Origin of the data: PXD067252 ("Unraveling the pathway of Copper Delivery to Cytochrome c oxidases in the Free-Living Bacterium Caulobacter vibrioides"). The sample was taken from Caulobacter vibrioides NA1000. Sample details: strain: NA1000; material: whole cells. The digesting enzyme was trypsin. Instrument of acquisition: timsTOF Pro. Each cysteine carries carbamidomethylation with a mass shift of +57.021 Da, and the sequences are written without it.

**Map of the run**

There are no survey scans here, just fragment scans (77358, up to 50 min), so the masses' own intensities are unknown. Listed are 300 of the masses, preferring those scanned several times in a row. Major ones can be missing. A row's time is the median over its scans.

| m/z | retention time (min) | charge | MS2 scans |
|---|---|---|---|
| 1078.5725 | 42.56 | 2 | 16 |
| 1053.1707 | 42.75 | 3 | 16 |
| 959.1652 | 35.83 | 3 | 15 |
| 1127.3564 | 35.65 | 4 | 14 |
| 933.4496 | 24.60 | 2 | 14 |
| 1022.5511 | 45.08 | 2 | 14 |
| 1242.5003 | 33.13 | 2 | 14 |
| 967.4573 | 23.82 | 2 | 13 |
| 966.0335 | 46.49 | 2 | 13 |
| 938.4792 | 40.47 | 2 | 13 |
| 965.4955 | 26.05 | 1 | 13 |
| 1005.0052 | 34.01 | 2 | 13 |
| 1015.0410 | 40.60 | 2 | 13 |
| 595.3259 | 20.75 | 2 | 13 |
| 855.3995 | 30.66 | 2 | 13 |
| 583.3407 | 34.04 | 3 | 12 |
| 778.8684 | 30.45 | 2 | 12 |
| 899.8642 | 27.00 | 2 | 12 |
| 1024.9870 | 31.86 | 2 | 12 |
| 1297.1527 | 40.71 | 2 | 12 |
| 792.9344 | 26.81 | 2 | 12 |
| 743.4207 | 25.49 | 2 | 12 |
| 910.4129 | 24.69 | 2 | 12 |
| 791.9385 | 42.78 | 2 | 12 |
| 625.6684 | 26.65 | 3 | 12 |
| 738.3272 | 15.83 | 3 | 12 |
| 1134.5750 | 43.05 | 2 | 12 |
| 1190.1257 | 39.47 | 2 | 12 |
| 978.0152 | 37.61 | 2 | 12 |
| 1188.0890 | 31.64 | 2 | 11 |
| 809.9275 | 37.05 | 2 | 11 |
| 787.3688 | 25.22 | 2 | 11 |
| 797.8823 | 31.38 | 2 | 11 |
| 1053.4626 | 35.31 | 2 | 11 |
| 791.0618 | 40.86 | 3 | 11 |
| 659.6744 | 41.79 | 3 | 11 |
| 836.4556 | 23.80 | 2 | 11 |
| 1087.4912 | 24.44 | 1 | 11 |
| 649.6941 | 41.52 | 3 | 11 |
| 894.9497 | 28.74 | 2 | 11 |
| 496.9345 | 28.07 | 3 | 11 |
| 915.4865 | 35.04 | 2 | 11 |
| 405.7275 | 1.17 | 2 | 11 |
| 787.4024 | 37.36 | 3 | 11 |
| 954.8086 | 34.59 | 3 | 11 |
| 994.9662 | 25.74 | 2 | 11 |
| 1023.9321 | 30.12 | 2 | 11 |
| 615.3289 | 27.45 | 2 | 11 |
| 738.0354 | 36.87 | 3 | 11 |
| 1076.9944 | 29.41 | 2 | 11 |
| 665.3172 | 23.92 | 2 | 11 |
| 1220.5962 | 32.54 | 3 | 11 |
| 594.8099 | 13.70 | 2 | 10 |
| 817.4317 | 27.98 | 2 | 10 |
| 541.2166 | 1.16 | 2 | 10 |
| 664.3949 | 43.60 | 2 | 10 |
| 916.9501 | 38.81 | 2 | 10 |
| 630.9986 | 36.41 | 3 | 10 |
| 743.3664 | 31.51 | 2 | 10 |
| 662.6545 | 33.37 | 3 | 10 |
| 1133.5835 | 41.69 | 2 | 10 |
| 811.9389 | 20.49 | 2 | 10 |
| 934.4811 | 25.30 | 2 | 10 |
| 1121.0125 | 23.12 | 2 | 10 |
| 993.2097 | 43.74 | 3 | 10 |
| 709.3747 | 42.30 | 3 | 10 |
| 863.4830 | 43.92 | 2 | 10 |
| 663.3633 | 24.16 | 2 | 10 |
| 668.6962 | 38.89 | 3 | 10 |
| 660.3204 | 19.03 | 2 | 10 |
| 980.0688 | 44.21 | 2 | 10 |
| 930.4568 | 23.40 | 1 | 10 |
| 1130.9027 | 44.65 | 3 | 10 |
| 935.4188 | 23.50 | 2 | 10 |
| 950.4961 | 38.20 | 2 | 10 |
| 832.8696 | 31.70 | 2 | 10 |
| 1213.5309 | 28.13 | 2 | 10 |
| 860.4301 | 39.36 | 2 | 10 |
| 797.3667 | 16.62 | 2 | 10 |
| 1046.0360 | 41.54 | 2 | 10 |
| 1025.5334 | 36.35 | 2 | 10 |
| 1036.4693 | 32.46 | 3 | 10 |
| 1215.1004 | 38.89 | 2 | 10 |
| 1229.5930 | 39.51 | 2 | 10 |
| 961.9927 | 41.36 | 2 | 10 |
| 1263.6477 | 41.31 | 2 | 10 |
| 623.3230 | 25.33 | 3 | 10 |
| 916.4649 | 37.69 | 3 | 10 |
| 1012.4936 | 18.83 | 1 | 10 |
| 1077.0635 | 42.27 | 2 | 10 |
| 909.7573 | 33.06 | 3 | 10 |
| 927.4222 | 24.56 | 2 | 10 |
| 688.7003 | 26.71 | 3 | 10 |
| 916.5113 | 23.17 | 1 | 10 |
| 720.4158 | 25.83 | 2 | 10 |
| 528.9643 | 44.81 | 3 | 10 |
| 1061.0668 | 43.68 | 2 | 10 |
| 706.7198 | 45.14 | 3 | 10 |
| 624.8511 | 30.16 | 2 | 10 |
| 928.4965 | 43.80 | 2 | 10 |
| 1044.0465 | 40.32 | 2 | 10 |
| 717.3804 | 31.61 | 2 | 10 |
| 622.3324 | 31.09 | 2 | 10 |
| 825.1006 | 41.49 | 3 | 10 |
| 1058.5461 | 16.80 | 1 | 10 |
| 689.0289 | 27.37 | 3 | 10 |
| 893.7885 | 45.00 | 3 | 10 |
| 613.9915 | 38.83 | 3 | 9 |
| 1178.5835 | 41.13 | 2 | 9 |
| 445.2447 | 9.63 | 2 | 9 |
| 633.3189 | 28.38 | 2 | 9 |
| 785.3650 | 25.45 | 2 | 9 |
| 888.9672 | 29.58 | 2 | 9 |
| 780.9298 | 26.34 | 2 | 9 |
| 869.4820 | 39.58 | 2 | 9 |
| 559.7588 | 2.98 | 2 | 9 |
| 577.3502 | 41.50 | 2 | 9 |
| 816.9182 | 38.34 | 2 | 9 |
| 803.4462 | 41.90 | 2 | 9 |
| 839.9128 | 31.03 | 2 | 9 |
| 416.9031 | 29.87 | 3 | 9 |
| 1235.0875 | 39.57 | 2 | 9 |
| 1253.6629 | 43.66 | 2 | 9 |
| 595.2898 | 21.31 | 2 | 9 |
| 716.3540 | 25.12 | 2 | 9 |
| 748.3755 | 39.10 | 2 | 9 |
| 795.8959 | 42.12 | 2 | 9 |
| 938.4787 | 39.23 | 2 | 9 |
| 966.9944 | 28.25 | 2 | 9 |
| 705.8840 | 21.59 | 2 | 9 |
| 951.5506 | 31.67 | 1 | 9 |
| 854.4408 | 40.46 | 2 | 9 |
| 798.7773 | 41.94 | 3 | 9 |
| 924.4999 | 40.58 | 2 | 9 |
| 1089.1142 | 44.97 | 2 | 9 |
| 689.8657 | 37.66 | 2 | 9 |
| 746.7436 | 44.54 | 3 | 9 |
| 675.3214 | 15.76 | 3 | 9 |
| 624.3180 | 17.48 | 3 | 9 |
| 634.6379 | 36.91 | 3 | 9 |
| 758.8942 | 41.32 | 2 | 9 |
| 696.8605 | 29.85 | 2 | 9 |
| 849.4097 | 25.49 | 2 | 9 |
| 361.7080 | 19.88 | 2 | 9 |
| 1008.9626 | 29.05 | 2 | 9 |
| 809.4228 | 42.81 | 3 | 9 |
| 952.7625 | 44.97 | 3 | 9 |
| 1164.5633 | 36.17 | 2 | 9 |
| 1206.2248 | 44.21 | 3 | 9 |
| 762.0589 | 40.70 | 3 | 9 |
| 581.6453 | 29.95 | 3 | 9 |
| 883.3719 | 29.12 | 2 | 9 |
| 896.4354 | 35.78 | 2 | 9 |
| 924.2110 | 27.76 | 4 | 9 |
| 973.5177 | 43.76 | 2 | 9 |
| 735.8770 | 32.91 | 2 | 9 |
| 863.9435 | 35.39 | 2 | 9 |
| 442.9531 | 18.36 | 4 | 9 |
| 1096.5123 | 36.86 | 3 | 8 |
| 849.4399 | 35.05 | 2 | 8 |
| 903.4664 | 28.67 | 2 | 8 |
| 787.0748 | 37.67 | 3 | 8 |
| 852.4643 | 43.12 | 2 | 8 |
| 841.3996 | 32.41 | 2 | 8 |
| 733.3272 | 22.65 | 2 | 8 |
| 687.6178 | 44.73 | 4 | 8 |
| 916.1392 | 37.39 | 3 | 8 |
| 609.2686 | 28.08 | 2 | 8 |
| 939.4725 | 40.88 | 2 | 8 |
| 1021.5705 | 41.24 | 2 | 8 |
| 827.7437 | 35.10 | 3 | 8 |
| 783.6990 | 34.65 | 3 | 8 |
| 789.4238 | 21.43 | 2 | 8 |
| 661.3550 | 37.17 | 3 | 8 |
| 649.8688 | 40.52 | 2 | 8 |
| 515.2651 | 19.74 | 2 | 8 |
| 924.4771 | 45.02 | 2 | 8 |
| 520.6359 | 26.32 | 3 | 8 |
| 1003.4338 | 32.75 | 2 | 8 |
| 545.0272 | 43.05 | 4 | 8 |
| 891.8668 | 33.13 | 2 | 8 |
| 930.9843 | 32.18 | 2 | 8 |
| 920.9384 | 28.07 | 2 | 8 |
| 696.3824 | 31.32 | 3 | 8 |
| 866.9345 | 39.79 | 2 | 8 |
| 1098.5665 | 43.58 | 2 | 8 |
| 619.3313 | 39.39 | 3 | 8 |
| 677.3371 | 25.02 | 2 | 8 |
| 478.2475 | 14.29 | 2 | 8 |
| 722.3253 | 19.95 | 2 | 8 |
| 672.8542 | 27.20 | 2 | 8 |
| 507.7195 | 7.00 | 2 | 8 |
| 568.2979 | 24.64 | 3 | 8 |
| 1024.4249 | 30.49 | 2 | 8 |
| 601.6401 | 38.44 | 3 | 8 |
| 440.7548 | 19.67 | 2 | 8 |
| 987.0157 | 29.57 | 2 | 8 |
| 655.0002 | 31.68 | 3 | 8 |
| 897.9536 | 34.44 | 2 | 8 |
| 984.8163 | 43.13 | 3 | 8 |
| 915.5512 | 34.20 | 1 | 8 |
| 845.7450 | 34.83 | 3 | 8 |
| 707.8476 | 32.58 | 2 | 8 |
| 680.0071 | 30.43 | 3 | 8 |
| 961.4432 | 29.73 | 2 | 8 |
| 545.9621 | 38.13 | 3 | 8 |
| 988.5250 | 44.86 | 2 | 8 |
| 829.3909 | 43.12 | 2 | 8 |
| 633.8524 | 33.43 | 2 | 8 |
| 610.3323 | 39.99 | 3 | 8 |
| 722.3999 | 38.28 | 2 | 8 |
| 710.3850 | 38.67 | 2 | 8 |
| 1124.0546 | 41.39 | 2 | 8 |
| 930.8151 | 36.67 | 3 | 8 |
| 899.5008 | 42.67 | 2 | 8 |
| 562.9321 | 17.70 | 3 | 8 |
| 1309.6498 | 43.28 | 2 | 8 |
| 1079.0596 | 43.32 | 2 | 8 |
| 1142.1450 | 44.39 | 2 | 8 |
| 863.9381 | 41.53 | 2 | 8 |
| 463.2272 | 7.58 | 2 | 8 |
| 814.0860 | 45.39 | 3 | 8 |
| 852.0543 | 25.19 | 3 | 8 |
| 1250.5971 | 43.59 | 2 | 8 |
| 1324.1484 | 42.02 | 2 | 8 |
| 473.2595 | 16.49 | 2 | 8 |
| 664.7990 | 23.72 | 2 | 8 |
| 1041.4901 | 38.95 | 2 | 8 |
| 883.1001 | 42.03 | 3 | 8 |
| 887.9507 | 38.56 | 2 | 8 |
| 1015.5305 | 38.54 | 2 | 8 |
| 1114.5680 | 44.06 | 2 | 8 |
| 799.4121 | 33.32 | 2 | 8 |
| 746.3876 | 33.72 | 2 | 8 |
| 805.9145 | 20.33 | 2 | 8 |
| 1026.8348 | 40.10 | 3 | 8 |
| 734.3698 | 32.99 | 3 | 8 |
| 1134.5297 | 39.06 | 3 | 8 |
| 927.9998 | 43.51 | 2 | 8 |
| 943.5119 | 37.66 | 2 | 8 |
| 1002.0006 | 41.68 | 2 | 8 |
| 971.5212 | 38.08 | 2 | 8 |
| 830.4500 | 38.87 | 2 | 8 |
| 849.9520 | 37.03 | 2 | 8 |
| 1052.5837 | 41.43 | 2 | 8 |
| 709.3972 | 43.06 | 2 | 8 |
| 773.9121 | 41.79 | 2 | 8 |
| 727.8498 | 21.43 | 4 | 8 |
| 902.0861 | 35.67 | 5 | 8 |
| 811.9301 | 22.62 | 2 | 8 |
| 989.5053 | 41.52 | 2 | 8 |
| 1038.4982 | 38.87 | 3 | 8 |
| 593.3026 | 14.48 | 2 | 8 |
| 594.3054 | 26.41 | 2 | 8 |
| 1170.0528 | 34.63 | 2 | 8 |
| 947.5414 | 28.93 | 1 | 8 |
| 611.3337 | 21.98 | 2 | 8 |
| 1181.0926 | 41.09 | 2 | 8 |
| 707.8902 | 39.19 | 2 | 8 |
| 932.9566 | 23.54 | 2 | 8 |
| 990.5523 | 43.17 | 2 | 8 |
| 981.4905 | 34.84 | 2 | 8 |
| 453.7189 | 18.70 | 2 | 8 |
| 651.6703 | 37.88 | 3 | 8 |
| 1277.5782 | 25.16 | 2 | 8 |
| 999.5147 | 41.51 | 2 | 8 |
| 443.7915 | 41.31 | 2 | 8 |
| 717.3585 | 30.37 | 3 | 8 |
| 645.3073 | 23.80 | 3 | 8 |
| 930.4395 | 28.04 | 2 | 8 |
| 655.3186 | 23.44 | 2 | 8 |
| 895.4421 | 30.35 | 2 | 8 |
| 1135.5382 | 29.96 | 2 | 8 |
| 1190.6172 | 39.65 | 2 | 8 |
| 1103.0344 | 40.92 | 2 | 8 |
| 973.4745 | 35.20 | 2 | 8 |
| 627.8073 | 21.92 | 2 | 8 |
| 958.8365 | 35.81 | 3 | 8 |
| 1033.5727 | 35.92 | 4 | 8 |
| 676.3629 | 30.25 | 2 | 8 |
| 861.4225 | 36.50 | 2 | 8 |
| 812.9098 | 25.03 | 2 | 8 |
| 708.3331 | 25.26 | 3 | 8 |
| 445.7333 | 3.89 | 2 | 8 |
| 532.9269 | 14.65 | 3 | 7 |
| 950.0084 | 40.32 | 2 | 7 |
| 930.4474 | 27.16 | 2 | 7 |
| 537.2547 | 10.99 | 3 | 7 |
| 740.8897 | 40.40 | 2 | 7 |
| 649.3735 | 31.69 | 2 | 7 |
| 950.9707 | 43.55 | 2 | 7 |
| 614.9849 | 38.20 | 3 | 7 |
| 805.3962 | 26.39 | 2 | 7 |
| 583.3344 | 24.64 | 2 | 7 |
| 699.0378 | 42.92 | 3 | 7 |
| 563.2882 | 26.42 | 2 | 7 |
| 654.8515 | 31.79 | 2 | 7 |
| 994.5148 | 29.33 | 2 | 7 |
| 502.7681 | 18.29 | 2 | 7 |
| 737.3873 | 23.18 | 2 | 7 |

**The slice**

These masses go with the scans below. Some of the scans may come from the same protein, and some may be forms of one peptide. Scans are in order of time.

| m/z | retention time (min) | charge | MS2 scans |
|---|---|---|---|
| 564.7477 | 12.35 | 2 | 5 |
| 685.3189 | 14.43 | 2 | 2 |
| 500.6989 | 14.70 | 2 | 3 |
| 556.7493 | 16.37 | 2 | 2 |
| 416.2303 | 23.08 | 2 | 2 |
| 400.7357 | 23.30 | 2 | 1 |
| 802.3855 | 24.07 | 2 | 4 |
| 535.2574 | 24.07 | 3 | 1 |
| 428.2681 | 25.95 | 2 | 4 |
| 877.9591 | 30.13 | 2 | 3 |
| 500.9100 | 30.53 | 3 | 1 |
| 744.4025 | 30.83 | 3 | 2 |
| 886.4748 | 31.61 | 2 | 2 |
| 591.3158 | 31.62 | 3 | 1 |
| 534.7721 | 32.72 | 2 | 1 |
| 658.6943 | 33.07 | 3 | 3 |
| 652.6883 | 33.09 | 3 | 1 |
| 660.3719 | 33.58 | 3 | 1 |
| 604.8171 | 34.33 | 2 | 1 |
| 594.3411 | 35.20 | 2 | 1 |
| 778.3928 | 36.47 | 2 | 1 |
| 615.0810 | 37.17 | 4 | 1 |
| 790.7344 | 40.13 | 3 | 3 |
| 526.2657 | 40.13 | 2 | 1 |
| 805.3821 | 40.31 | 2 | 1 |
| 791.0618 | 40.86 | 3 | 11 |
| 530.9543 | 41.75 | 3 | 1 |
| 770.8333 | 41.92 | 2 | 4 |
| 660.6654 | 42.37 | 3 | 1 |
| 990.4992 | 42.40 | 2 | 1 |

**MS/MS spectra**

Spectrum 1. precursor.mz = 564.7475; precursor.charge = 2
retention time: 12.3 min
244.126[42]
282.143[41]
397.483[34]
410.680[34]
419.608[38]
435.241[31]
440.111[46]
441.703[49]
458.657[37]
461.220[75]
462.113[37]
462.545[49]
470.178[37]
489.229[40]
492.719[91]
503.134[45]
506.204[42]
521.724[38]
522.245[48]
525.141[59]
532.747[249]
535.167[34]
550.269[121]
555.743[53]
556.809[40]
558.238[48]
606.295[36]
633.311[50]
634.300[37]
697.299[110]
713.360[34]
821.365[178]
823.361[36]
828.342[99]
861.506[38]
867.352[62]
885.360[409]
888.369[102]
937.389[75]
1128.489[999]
Peptide matches:
- SGVGMM(ox)DCKK (high)
Explained peaks:
y3	435.241
y4	550.269
y5	697.299
y6	828.342
y7	885.360
y8^2	492.719
b3	244.126
y7-CH4SO	821.365
y7-H2O	867.352
precursor-CH4SO^2	532.747
precursor-H2O^2	555.743
precursor	1128.489

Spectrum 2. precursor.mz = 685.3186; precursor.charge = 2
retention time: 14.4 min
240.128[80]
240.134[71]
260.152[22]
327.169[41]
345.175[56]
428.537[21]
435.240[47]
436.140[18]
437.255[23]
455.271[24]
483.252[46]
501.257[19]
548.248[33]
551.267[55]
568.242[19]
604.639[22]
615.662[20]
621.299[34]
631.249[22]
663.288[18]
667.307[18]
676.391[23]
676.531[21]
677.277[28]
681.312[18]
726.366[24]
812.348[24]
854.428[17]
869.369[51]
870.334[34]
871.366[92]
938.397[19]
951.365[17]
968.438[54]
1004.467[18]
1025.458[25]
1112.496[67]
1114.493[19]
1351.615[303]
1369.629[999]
Peptide matches:
- EKSGVGMMDCKK (high)
Explained peaks:
y3	435.240
y5	681.312
y6	812.348
y7	869.369
y8	968.438
y9	1025.458
y10	1112.496
b3	345.175
y5-H2O	663.288
b2-H2O	240.134
b3-H2O	327.169
b5-H2O	483.252
precursor	1369.629

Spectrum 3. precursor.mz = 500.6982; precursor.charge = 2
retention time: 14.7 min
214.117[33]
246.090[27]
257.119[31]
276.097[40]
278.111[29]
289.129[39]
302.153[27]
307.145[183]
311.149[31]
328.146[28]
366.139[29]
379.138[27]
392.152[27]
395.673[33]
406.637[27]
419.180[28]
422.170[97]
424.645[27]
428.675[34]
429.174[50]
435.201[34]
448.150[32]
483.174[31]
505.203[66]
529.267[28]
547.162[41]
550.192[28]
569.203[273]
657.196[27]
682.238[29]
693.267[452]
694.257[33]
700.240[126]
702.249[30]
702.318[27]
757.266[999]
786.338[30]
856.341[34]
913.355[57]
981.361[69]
Against scan 1, the neutral mass is about 128.10 Da lighter. Moved by the same mass: scan 1's y3 to 307.145 (y2 here), y4 to 422.170 (y3 here), y5 to 569.203 (y4 here), y6 to 700.240 (y5 here), y7 to 757.266 (y6 here).
Peptide matches:
- SGVGMM(ox)DCK (fairly high)
Explained peaks:
y2	307.145
y3	422.170
y4	569.203
y5	700.240
y6	757.266
y6^2	379.138
y7	856.341
y7^2	428.675
y8	913.355
b7	694.257
y4-H2O^2	276.097
y5-H2O	682.238
y6-CH4SO	693.267
GVG internal	214.117

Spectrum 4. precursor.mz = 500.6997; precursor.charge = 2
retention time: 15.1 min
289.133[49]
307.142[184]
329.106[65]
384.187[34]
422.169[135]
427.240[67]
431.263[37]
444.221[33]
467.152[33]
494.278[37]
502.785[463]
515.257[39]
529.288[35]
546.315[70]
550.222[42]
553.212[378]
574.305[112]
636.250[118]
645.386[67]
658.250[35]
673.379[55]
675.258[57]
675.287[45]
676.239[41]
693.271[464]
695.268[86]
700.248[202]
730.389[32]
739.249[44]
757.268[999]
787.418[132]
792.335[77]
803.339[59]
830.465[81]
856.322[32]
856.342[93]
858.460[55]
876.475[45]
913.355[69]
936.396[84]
Same precursor as scan 3 and at about the same time. A modification may sit on another residue here, which would move the fragments between the two sites. Shared peaks include scan 3's y2, y3, y5, y6, y7 and y8.
Peptide matches:
- SGVGM(ox)MDCK (fairly high)
Explained peaks:
y2	307.142
y3	422.169
y4	553.212
y5	700.248
y6	757.268
y7	856.342
y8	913.355
y2-H2O	289.133
y5-CH4SO	636.250
y6-CH4SO	693.271
y6-H2O	739.249
y7-CH4SO	792.335
b5-CH4SO	384.187
b7-H2O	676.239

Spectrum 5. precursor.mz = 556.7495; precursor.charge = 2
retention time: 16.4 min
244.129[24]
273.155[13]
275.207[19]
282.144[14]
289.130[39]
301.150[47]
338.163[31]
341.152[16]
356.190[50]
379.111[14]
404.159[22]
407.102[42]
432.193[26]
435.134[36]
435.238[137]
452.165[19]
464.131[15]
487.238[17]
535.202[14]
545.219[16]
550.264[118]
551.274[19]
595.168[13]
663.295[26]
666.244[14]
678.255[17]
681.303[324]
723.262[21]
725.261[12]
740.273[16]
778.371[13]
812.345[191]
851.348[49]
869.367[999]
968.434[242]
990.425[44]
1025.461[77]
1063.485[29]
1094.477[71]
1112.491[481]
Compared with scan 1, the neutral mass is about 16.00 Da lighter. Shared peaks include that scan's b3, y3 and y4. Moved by the same mass: that scan's y5 to 681.303, y6 to 812.345, y7 to 869.367.
Peptide matches:
- SGVGMMDCKK (high)
Explained peaks:
y2	275.207
y3	435.238
y4	550.264
y5	681.303
y5^2	341.152
y6	812.345
y7	869.367
y8	968.434
y9	1025.461
b3	244.129
b4	301.150
b5	432.193
b7	678.255
y5-H2O	663.295
y7-H2O	851.348
b6-H2O	545.219
a4	273.155
precursor	1112.491
CK internal	289.130
DCK internal	404.159
MDC internal	407.102
GMMD internal	435.134
MDCK internal	535.202

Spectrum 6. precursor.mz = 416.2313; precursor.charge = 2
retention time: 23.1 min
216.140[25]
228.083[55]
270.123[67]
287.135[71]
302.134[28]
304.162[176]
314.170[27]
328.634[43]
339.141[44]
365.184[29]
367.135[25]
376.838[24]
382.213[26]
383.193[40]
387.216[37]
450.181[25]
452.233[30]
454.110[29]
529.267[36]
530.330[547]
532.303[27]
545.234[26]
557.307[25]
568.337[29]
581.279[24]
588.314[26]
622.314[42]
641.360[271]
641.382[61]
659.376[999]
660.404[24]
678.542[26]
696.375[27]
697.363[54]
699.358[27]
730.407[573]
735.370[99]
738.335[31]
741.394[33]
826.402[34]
Peptide matches:
- TAELLER (high)
Explained peaks:
y2	304.162
y4	530.330
y5	659.376
y6	730.407
b3	302.134
y2-NH3	287.135
y5-H2O	641.360
AEL internal	314.170

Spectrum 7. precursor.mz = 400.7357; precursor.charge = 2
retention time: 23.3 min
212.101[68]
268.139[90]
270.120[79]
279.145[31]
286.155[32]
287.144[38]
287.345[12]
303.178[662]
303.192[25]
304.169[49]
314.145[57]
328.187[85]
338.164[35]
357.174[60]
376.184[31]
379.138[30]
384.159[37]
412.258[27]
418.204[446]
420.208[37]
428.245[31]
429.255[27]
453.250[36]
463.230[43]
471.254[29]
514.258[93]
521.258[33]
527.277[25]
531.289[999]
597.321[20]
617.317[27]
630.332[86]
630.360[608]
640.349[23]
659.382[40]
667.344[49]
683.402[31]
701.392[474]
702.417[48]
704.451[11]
Peptide matches:
- VAVLDAGR (high)
Explained peaks:
y3	303.178
y4	418.204
y5	531.289
y6	630.360
y7	701.392
y3-NH3	286.155
y5-NH3	514.258
VLD internal	328.187

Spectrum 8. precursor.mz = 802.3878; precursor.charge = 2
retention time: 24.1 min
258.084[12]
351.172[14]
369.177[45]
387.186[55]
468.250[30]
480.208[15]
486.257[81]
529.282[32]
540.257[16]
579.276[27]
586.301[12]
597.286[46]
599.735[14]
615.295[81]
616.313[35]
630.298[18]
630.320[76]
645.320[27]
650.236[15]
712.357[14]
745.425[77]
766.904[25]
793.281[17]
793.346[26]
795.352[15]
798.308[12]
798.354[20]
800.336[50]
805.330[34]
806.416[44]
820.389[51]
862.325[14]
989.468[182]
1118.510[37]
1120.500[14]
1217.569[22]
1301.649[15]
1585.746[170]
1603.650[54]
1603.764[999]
Peptide matches:
- EKEVEPFDTPEQR (high)
Explained peaks:
y4	529.282
y5	630.320
y8	989.468
y9	1118.510
y10	1217.569
b3	387.186
b4	486.257
b5	615.295
b6	712.357
b3-H2O	369.177
b4-H2O	468.250
b5-H2O	597.286
precursor	1603.764

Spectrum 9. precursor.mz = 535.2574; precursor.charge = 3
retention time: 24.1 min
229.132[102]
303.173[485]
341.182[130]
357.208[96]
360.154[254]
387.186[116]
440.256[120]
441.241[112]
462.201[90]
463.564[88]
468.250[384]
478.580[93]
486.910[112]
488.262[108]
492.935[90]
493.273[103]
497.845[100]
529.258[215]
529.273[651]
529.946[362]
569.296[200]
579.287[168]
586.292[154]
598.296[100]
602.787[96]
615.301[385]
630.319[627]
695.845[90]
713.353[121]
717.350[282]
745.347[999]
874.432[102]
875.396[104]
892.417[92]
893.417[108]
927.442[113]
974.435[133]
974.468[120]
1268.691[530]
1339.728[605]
The same neutral mass as scan 8, at another charge and at about the same time. Recurring here: scan 8's b3, b5, y4 and y5.
Peptide matches:
- EKEVEPFDTPEQR (high)
Explained peaks:
y2	303.173
y4	529.273
y5	630.319
y6	745.347
y7	892.417
b3	387.186
b5	615.301
b8	974.435
y7-NH3	875.396
b4-H2O	468.250
precursor-H2O^3	529.258
PFD internal	360.154

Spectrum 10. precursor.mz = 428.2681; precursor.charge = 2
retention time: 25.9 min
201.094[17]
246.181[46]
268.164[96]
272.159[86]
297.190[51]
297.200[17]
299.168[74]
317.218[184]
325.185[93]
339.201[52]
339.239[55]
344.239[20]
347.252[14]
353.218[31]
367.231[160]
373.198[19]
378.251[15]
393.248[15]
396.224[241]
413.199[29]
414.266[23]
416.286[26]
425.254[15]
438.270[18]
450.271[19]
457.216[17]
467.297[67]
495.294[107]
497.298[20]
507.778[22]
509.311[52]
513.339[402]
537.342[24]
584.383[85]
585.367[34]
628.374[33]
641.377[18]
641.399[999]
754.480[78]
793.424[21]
Peptide matches:
- TLGAPVAVK (high)
Explained peaks:
y2	246.181
y3	317.218
y4	416.286
y5	513.339
y6	584.383
y7	641.399
y8	754.480
b3	272.159
b4-H2O	325.185
APV internal	268.164
LGAP internal	339.201
PVAV internal	367.231

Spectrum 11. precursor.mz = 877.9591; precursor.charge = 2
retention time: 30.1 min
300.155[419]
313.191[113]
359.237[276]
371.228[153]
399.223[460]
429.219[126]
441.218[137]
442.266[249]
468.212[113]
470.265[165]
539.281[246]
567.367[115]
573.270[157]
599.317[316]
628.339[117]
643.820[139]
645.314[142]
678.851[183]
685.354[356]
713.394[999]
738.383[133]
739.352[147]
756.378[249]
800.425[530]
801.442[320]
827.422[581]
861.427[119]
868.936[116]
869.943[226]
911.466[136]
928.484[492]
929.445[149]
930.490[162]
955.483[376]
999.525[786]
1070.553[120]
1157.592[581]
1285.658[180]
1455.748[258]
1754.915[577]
Peptide matches:
- ALDVAQSAAQSPQEAIR (high)
Explained peaks:
y3	359.237
y6	713.394
y7	800.425
y8	928.484
y9	999.525
y10	1070.553
y11	1157.592
y12	1285.658
y13^2	678.851
y14	1455.748
b3	300.155
b4	399.223
b5	470.265
b7	685.354
b8	756.378
b9	827.422
b10	955.483
y5-NH3	599.317
y8-NH3	911.466
b8-H2O	738.383
b8-NH3	739.352
a4	371.228
a5	442.266
precursor-H2O^2	868.936
PQEAI internal	539.281

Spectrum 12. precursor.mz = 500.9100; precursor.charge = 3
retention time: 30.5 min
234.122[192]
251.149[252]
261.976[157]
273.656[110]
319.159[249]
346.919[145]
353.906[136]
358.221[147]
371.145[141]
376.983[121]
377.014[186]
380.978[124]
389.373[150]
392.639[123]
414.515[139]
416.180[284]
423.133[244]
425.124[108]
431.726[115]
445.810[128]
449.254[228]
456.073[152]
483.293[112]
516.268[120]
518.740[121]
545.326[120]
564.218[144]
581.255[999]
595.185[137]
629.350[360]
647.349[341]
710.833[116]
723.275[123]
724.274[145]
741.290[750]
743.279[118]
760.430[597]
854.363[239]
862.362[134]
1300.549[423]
Peptide matches:
- LHPTPTLCFDGDK (high)
Explained peaks:
y3	319.159
y5	581.255
y6	741.290
y6^2	371.145
y7	854.363
b2	251.149
b4	449.254
b5^2	273.656
b6	647.349
b7	760.430
y4-H2O	416.180
y6-H2O	723.275
CFD internal	423.133

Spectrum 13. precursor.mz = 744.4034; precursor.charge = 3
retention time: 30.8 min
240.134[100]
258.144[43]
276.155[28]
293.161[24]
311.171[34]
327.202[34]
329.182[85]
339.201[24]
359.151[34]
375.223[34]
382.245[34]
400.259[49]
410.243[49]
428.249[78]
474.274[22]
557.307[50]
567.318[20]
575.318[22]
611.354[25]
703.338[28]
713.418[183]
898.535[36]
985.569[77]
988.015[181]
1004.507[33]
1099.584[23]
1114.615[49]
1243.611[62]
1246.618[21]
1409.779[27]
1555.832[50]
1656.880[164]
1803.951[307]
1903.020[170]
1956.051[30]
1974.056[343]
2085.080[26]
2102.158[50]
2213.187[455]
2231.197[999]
Peptide matches:
- EKAVFTEQALESGKPAAVVEK (high)
Explained peaks:
y2	276.155
y3	375.223
y7	713.418
y9	898.535
y10	985.569
y11	1114.615
y15	1555.832
y16	1656.880
y17	1803.951
y18	1903.020
y19	1974.056
y20	2102.158
b2	258.144
b3	329.182
b4	428.249
b5	575.318
b9	1004.507
b11	1246.618
b19	1956.051
b20	2085.080
y14-NH3	1409.779
b2-H2O	240.134
b3-H2O	311.171
b4-H2O	410.243
b5-H2O	557.307
b10-H2O	1099.584
a4	400.259
precursor	2231.197
PAAV internal	339.201

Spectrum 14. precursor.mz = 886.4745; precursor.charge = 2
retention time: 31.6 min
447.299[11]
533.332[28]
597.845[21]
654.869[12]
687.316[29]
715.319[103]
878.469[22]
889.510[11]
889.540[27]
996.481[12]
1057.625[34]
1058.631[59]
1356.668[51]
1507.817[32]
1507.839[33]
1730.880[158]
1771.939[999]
Peptide matches:
- TYAQGGHPALSGVSLSVK (fairly high)
Explained peaks:
y5	533.332
y9	889.540
y11	1057.625
y12^2	597.845
y14^2	654.869
y16	1507.817
b7	715.319
b10	996.481
precursor	1771.939

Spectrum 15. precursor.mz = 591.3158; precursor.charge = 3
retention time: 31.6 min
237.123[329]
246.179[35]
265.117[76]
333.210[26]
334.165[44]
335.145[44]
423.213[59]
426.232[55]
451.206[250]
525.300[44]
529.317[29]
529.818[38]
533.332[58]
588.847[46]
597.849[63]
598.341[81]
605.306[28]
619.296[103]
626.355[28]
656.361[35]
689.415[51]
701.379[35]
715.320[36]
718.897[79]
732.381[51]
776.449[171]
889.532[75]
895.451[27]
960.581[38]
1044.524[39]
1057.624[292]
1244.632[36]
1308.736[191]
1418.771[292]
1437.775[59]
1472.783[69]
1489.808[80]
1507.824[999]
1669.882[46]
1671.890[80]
Same neutral mass as scan 14, in a different charge state and at about the same time. Shared peaks include scan 14's b7, y5, y9, y11, y12^2 and y16.
Peptide matches:
- TYAQGGHPALSGVSLSVK (high)
Explained peaks:
y2	246.179
y3	333.210
y5	533.332
y7	689.415
y8	776.449
y9	889.532
y10	960.581
y11	1057.624
y11^2	529.317
y12^2	597.849
y13^2	626.355
y14	1308.736
y15^2	718.897
y16	1507.824
b2	265.117
b7	715.320
y12-H2O^2	588.847
y15-H2O	1418.771
y16-H2O	1489.808
a2	237.123
PALSG internal	426.232
PALSGV internal	525.300
y11^2+i	529.818

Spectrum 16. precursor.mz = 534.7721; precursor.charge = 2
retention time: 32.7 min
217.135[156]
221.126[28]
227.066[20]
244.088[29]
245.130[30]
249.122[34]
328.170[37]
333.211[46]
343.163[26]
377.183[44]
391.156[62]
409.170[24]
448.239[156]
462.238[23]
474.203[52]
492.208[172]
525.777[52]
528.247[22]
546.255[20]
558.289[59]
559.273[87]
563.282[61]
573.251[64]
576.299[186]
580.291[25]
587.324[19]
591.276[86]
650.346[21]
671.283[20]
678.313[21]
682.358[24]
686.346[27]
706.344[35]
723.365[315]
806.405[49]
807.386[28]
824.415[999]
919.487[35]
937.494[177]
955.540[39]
Peptide matches:
- MITFQDVSK (high)
Explained peaks:
y3	333.211
y4	448.239
y5	576.299
y6	723.365
y7	824.415
y8	937.494
b2	245.130
y5-H2O	558.289
y5-NH3	559.273
y6-NH3	706.344
y7-H2O	806.405
y7-NH3	807.386
y8-H2O	919.487
b3-H2O	328.170
a2	217.135
TF-CO internal	221.126
TF internal	249.122
TFQ internal	377.183
TFQD internal	492.208

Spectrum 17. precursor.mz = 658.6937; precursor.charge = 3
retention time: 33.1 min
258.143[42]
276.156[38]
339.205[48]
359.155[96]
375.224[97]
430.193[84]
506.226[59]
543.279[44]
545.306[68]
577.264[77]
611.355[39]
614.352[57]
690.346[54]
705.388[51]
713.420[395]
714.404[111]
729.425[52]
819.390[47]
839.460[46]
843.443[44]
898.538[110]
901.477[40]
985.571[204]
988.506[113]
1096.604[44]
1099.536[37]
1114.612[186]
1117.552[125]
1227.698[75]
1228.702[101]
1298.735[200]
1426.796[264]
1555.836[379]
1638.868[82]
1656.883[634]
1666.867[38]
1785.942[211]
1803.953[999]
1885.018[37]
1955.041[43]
Against scan 13, the neutral mass is about 257.13 Da lighter. Shared peaks include that scan's y3, y7, y9, y10, y11, y15, y16 and y17.
Peptide matches:
- AVFTEQALESGKPAAVVEK (high)
Explained peaks:
y2	276.156
y3	375.224
y7	713.420
y9	898.538
y10	985.571
y11	1114.612
y12	1227.698
y12^2	614.352
y13	1298.735
y14	1426.796
y15	1555.836
y16	1656.883
y17	1803.953
y2-H2O	258.143
y11-H2O	1096.604
y14-NH3^2	705.388
y16-H2O	1638.868
y17-H2O	1785.942
y18-H2O	1885.018
PAAV internal	339.205
TEQ internal	359.155
TEQA internal	430.193
FTEQ internal	506.226
y12+i	1228.702
Probable co-eluting peptide: VVESGDALDAIAR [z=2] - y5 545.306, y7 729.425, y9 901.477, y10 988.506, y11 1117.552

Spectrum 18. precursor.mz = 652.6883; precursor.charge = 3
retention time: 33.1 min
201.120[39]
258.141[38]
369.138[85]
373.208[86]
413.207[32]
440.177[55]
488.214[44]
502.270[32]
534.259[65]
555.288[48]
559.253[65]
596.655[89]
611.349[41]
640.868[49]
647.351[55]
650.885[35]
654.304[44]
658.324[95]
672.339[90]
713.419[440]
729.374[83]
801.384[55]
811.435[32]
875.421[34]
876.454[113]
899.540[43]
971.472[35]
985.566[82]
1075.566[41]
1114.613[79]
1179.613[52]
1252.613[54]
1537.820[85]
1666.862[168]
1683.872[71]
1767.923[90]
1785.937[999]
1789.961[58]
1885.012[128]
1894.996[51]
Peptide matches:
- AVFT(-h2o)EQALESGKPAAVVEK (very low)
- AVFTE(-h2o)QALESGKPAAVVEK (very low)
The doubt is over which residue is modified.
Explained peaks (first sequence):
y7	713.419
y10	985.566
y11	1114.613
y17	1785.937
y18	1885.012
b6	658.324
b9	971.472
y2-H2O	258.141
y13-H2O^2	640.868
y15-H2O	1537.820
y16-NH3^2	811.435
y17-H2O	1767.923
FT(-h2o)EQ internal	488.214

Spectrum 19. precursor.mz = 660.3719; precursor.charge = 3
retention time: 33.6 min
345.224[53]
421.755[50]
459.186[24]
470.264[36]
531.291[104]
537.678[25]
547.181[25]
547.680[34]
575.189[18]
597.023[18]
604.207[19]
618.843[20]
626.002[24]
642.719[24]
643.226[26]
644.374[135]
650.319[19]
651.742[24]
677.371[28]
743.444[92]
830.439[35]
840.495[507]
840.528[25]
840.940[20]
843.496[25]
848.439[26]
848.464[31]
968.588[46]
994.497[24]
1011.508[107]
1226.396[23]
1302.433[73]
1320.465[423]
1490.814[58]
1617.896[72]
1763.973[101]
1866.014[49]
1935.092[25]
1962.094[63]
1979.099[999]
Peptide matches:
- LTFKGEATYKPVLGEVAR (high)
Explained peaks:
y3	345.224
y5	531.291
y6	644.374
y7	743.444
y8	840.495
y9	968.588
y15	1617.896
y17	1866.014
b8	848.439
b9	1011.508
b11^2	618.843
b8-H2O	830.439
b9-NH3	994.497
precursor	1979.099

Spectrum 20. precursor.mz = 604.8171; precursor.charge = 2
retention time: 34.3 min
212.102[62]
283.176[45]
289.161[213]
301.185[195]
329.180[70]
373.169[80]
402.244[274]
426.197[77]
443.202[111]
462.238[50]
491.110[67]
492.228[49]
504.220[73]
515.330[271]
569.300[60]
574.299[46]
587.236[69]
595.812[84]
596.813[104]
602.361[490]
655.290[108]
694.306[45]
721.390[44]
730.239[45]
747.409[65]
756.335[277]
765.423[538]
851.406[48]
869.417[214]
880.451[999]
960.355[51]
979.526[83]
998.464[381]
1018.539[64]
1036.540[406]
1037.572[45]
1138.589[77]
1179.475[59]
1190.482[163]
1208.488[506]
Peptide matches:
- ATGVDYSILGGR (high)
Explained peaks:
y3	289.161
y4	402.244
y5	515.330
y6	602.361
y7	765.423
y8	880.451
y9	979.526
y10	1036.540
y11^2	569.300
b4	329.180
b7	694.306
y7-H2O	747.409
y10-H2O	1018.539
b3-H2O	212.102
b5-H2O	426.197
a4	301.185
precursor-H2O^2	595.812
TGVD internal	373.169
Probable co-eluting peptide: LVEITYEGMR [z=2] - y5 655.290, y6 756.335, y7 869.417, y8 998.464

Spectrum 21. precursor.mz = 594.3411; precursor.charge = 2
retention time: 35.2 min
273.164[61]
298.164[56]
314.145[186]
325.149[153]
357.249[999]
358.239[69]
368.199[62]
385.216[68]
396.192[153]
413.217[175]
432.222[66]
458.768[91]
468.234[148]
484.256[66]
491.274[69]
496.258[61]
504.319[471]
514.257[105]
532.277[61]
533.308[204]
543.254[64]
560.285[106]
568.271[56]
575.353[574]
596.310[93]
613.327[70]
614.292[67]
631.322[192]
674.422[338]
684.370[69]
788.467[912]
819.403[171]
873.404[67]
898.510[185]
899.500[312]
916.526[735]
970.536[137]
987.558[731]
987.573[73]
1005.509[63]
Peptide matches:
- TVAQNVAFPLK (high)
Explained peaks:
y3	357.249
y4	504.319
y5	575.353
y6	674.422
y7	788.467
y8	916.526
y8^2	458.768
y9	987.558
b5	514.257
b6	613.327
b7	684.370
y8-NH3	899.500
y9-NH3	970.536
b5-H2O	496.258
b6-NH3	596.310
AQN internal	314.145
VAQN internal	413.217
NVAF internal	432.222

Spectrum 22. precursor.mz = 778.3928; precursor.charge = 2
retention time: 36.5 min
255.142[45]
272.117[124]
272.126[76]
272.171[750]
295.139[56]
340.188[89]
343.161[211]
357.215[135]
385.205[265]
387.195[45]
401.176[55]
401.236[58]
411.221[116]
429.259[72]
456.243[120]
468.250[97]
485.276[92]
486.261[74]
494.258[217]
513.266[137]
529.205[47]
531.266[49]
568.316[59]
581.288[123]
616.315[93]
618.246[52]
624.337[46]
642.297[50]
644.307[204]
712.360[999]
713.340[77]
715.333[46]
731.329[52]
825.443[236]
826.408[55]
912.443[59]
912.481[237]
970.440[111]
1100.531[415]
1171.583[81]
Peptide matches:
- LAAEAGMSLPEVDPR (high)
Explained peaks:
y2	272.171
y3	387.195
y4	486.261
y6	712.360
y7	825.443
y8	912.481
y10	1100.531
y11	1171.583
b4	385.205
b5	456.243
b6	513.266
b7	644.307
b8	731.329
y2-NH3	255.142
y4-H2O	468.250
y12-NH3^2	642.297
b8-H2O	713.340
b9-H2O	826.408
LPE internal	340.188
AAEA internal	343.161

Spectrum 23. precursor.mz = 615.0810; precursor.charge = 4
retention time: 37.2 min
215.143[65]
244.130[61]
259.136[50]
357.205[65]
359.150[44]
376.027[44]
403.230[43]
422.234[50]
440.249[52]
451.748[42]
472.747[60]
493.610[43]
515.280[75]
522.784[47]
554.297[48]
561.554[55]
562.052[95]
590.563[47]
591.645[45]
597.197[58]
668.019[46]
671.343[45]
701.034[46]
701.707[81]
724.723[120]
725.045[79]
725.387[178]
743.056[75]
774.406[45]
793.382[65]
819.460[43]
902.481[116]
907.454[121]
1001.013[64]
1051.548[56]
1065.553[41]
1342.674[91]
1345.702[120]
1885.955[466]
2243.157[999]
Peptide matches:
- TLAATIADKDLAHAYKEELLDR (fairly high)
Explained peaks:
y3	403.230
y6	774.406
y7	902.481
y7^2	451.748
y8	1065.553
y18^3	701.034
y19^3	724.723
y20	2243.157
b2	215.143
b5-H2O	440.249
AAT internal	244.130

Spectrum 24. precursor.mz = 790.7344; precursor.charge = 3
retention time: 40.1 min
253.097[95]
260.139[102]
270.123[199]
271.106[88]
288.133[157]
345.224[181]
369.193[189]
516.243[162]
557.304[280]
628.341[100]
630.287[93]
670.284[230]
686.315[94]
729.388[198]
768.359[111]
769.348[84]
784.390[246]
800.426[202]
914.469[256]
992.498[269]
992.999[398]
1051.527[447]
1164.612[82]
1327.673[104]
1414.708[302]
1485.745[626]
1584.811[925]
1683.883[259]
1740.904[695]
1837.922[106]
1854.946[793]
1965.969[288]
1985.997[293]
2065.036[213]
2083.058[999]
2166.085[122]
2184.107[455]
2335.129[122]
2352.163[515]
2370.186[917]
Peptide matches:
- WTVENGVVASYIHNATAPDLGR (high)
Explained peaks:
y3	345.224
y5	557.304
y6	628.341
y7	729.388
y8	800.426
y9	914.469
y10	1051.527
y11	1164.612
y12	1327.673
y13	1414.708
y14	1485.745
y15	1584.811
y16	1683.883
y17	1740.904
y18	1854.946
y19^2	992.498
y20	2083.058
y21	2184.107
b2	288.133
b4	516.243
b5	630.287
y15-NH3^2	784.390
y18-NH3	1837.922
y19-H2O	1965.969
y20-H2O	2065.036
y21-H2O	2166.085
b2-H2O	270.123
b3-H2O	369.193
b6-NH3	670.284
b7-NH3	769.348
a2	260.139
precursor	2370.186
y19^2+i	992.999

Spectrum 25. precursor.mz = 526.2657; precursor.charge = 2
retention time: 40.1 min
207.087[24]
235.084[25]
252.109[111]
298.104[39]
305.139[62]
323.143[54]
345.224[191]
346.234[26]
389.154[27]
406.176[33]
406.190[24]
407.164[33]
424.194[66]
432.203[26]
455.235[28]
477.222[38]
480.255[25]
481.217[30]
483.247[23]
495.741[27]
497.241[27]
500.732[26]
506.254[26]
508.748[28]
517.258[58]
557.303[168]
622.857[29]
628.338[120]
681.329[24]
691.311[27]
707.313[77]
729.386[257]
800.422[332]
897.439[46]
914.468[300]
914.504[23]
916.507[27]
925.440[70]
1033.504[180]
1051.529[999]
Against scan 24, this peptide measures about 1318.66 Da lighter. Shared peaks include that scan's y3, y5, y6, y7, y8 and y9.
Peptide matches:
- HNATAPDLGR (high)
Explained peaks:
y3	345.224
y5	557.303
y6	628.338
y7	729.386
y8	800.422
y9	914.468
b2	252.109
b3	323.143
b4	424.194
b7	707.313
y9-NH3	897.439
b2-NH3	235.084
b3-H2O	305.139
b4-NH3	407.164
b5-H2O	477.222
precursor-H2O^2	517.258
precursor	1051.529

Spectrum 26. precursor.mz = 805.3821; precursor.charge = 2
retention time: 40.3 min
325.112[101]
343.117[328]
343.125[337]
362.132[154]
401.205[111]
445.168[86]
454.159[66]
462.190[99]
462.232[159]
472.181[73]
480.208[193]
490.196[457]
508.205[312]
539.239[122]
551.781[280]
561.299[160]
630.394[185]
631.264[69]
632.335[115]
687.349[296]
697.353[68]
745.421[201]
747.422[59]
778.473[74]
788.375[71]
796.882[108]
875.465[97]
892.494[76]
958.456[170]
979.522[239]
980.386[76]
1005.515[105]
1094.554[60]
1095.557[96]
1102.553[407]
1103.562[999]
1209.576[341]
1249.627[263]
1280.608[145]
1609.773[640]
Peptide matches:
- TDLADDSDFQTLLR (fairly high)
Explained peaks:
y5	630.394
y7	892.494
y8	979.522
y9	1094.554
y10	1209.576
y11	1280.608
y12^2	697.353
b4	401.205
b6	631.264
b9	980.386
y7-NH3	875.465
precursor-NH3^2	796.882
precursor	1609.773
Probable co-eluting peptide: DGSTFPMELAVGETR [z=2] - y4 462.232, b5 508.205, y5 561.299, y6 632.335, y7 745.421, y10 1102.553, y11 1249.627

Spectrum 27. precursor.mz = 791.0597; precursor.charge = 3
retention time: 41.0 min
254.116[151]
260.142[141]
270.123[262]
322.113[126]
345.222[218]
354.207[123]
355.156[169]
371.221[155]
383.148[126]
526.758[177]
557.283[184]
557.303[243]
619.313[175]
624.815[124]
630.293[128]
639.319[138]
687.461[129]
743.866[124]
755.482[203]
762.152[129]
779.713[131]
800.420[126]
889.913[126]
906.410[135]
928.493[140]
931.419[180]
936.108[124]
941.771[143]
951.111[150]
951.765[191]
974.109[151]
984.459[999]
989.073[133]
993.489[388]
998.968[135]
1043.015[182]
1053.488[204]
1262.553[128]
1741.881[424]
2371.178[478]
Relative to scan 24, the neutral mass is about 0.98 Da heavier. Shared peaks include scan 24's b5, y3, y5 and y8. Moved by the same mass: that scan's y17 to 1741.881.
Peptide matches:
- WTVENGVVASYIHN(deam)ATAPDLGR (medium)
Explained peaks:
y3	345.222
y5	557.303
y8	800.420
y10^2	526.758
y14^2	743.866
y17	1741.881
b5	630.293
b2-H2O	270.123
a2	260.142

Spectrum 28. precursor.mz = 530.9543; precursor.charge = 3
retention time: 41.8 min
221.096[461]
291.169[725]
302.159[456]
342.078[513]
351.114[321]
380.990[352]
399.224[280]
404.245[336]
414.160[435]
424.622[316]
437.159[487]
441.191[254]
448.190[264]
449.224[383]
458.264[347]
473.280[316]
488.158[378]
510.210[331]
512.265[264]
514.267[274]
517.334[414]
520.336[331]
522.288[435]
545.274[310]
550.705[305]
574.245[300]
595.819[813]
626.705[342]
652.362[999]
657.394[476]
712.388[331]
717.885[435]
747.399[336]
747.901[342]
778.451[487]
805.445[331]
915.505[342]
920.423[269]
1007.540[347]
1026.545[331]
Peptide matches:
- VGMIFQHFNLLSGK (high)
Explained peaks:
y3	291.169
y4	404.245
y5	517.334
y7	778.451
y8	915.505
y8^2	458.264
y9^2	522.288
y10^2	595.819
y11^2	652.362
y12^2	717.885
y9-NH3	1026.545
GMIF internal	449.224
HFNL internal	512.265

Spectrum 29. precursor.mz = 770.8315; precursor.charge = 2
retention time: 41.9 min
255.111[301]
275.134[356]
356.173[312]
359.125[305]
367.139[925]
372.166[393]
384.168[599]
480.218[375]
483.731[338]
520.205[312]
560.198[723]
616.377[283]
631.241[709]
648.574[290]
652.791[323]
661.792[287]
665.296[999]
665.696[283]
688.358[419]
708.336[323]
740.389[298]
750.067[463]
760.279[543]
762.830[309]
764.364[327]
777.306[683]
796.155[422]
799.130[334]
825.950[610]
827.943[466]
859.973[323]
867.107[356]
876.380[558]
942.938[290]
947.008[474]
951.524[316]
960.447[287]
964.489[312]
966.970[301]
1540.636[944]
Peptide matches:
- QDDFAAEVASMTGQA (fairly high)
Explained peaks:
y3	275.134
y7	665.296
y8	764.364
b3	359.125
b7	777.306
b8	876.380
b5-NH3	560.198
b6-NH3	631.241
b7-NH3	760.279

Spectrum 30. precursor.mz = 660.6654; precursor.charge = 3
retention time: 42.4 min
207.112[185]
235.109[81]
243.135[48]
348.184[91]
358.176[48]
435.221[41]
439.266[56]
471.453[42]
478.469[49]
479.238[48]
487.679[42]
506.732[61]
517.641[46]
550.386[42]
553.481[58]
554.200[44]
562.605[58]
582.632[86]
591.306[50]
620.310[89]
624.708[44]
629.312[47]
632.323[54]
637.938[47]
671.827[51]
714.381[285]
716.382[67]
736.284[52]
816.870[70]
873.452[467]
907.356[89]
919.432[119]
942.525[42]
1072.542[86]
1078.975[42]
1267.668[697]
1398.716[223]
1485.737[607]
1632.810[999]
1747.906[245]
Peptide matches:
- SFLFSMPVGGKDPDDVLR (fairly high)
Explained peaks:
y6	714.381
y12	1267.668
y13	1398.716
y14	1485.737
y15	1632.810
y16^2	873.452
b2	235.109
a2	207.112
GGKD internal	358.176
PVGGK internal	439.266

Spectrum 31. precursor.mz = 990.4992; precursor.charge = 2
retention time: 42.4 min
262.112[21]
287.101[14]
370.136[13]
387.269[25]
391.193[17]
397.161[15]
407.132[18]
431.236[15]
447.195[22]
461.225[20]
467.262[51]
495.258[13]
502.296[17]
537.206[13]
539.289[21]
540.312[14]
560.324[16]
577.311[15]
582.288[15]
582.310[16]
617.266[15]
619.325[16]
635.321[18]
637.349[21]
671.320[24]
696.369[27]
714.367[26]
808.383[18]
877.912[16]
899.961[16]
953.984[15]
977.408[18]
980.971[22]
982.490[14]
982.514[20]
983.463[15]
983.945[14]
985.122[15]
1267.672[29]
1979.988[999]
Peptide matches:
- SFLFSMPVGGKDPDDVLR (fairly high)
Explained peaks:
y3	387.269
y4	502.296
y6	714.367
y12	1267.672
b4	495.258
b5	582.288
y6-H2O	696.369
y15-NH3^2	808.383
a4	467.262
precursor	1979.988

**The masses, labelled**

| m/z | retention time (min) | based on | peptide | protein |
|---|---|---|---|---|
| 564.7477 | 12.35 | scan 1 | SGVGMM(ox)DCKK | tsf |
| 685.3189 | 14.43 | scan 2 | EKSGVGMMDCKK | tsf |
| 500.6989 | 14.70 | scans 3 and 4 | SGVGMM(ox)DCK | tsf |
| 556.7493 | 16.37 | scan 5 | SGVGMMDCKK | tsf |
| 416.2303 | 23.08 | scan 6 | TAELLER | metN |
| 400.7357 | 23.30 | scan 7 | VAVLDAGR | metN |
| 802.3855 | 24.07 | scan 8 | EKEVEPFDTPEQR | dnaG |
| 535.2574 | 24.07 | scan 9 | EKEVEPFDTPEQR | dnaG |
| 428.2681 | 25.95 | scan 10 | TLGAPVAVK | tsf |
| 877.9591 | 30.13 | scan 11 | ALDVAQSAAQSPQEAIR | dnaG |
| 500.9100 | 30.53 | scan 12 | LHPTPTLCFDGDK | dnaG |
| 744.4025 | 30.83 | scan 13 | EKAVFTEQALESGKPAAVVEK | tsf |
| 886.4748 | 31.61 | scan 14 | TYAQGGHPALSGVSLSVK | metN |
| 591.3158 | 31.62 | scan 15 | TYAQGGHPALSGVSLSVK | metN |
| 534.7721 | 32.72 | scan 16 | MITFQDVSK | metN |
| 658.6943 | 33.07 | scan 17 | AVFTEQALESGKPAAVVEK | tsf |
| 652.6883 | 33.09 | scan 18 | AVFT(-h2o)EQALESGKPAAVVEK (only a guess) | tsf, if the peptide is right |
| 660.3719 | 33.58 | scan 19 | LTFKGEATYKPVLGEVAR | metN |
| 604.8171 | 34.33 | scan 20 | ATGVDYSILGGR | metN |
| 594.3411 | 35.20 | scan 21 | TVAQNVAFPLK | metN |
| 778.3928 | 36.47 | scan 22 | LAAEAGMSLPEVDPR | dnaG |
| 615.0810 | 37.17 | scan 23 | TLAATIADKDLAHAYKEELLDR | dnaG |
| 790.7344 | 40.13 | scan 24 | WTVENGVVASYIHNATAPDLGR | tsf |
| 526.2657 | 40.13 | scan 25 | HNATAPDLGR | tsf |
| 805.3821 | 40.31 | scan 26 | TDLADDSDFQTLLR | dnaG |
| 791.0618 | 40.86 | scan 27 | WTVENGVVASYIHN(deam)ATAPDLGR (uncertain) | tsf, if the peptide is right |
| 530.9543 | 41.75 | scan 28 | VGMIFQHFNLLSGK | metN |
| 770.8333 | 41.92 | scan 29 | QDDFAAEVASMTGQA | tsf |
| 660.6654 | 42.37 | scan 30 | SFLFSMPVGGKDPDDVLR | dnaG |
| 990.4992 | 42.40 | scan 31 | SFLFSMPVGGKDPDDVLR | dnaG |

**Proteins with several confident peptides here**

- Scans 1, 2, 3, 4, 5, 10, 13, 17, 24, 25 and 29: 9 peptides of Elongation factor Ts (tsf, B8GWS2). These scans cover residues 14-25, 148-169, 217-237, 275-283 and 298-312 of its 312 residues. Scans 18 and 27 may belong here too.
- Scans 6, 7, 14, 15, 16, 19, 20, 21 and 28: 8 peptides of Methionine import ATP-binding protein MetN (metN, Q9A502). These scans cover residues 1-27, 82-106, 119-125, 209-216 and 259-288 of its 332 residues.
- Scans 8, 9, 11, 12, 22, 23, 26, 30 and 31: 7 peptides of DNA primase (dnaG, A0A0H3CCD7). These scans cover residues 87-101, 303-315, 337-354, 379-391, 400-421, 561-577 and 602-615 of its 643 residues.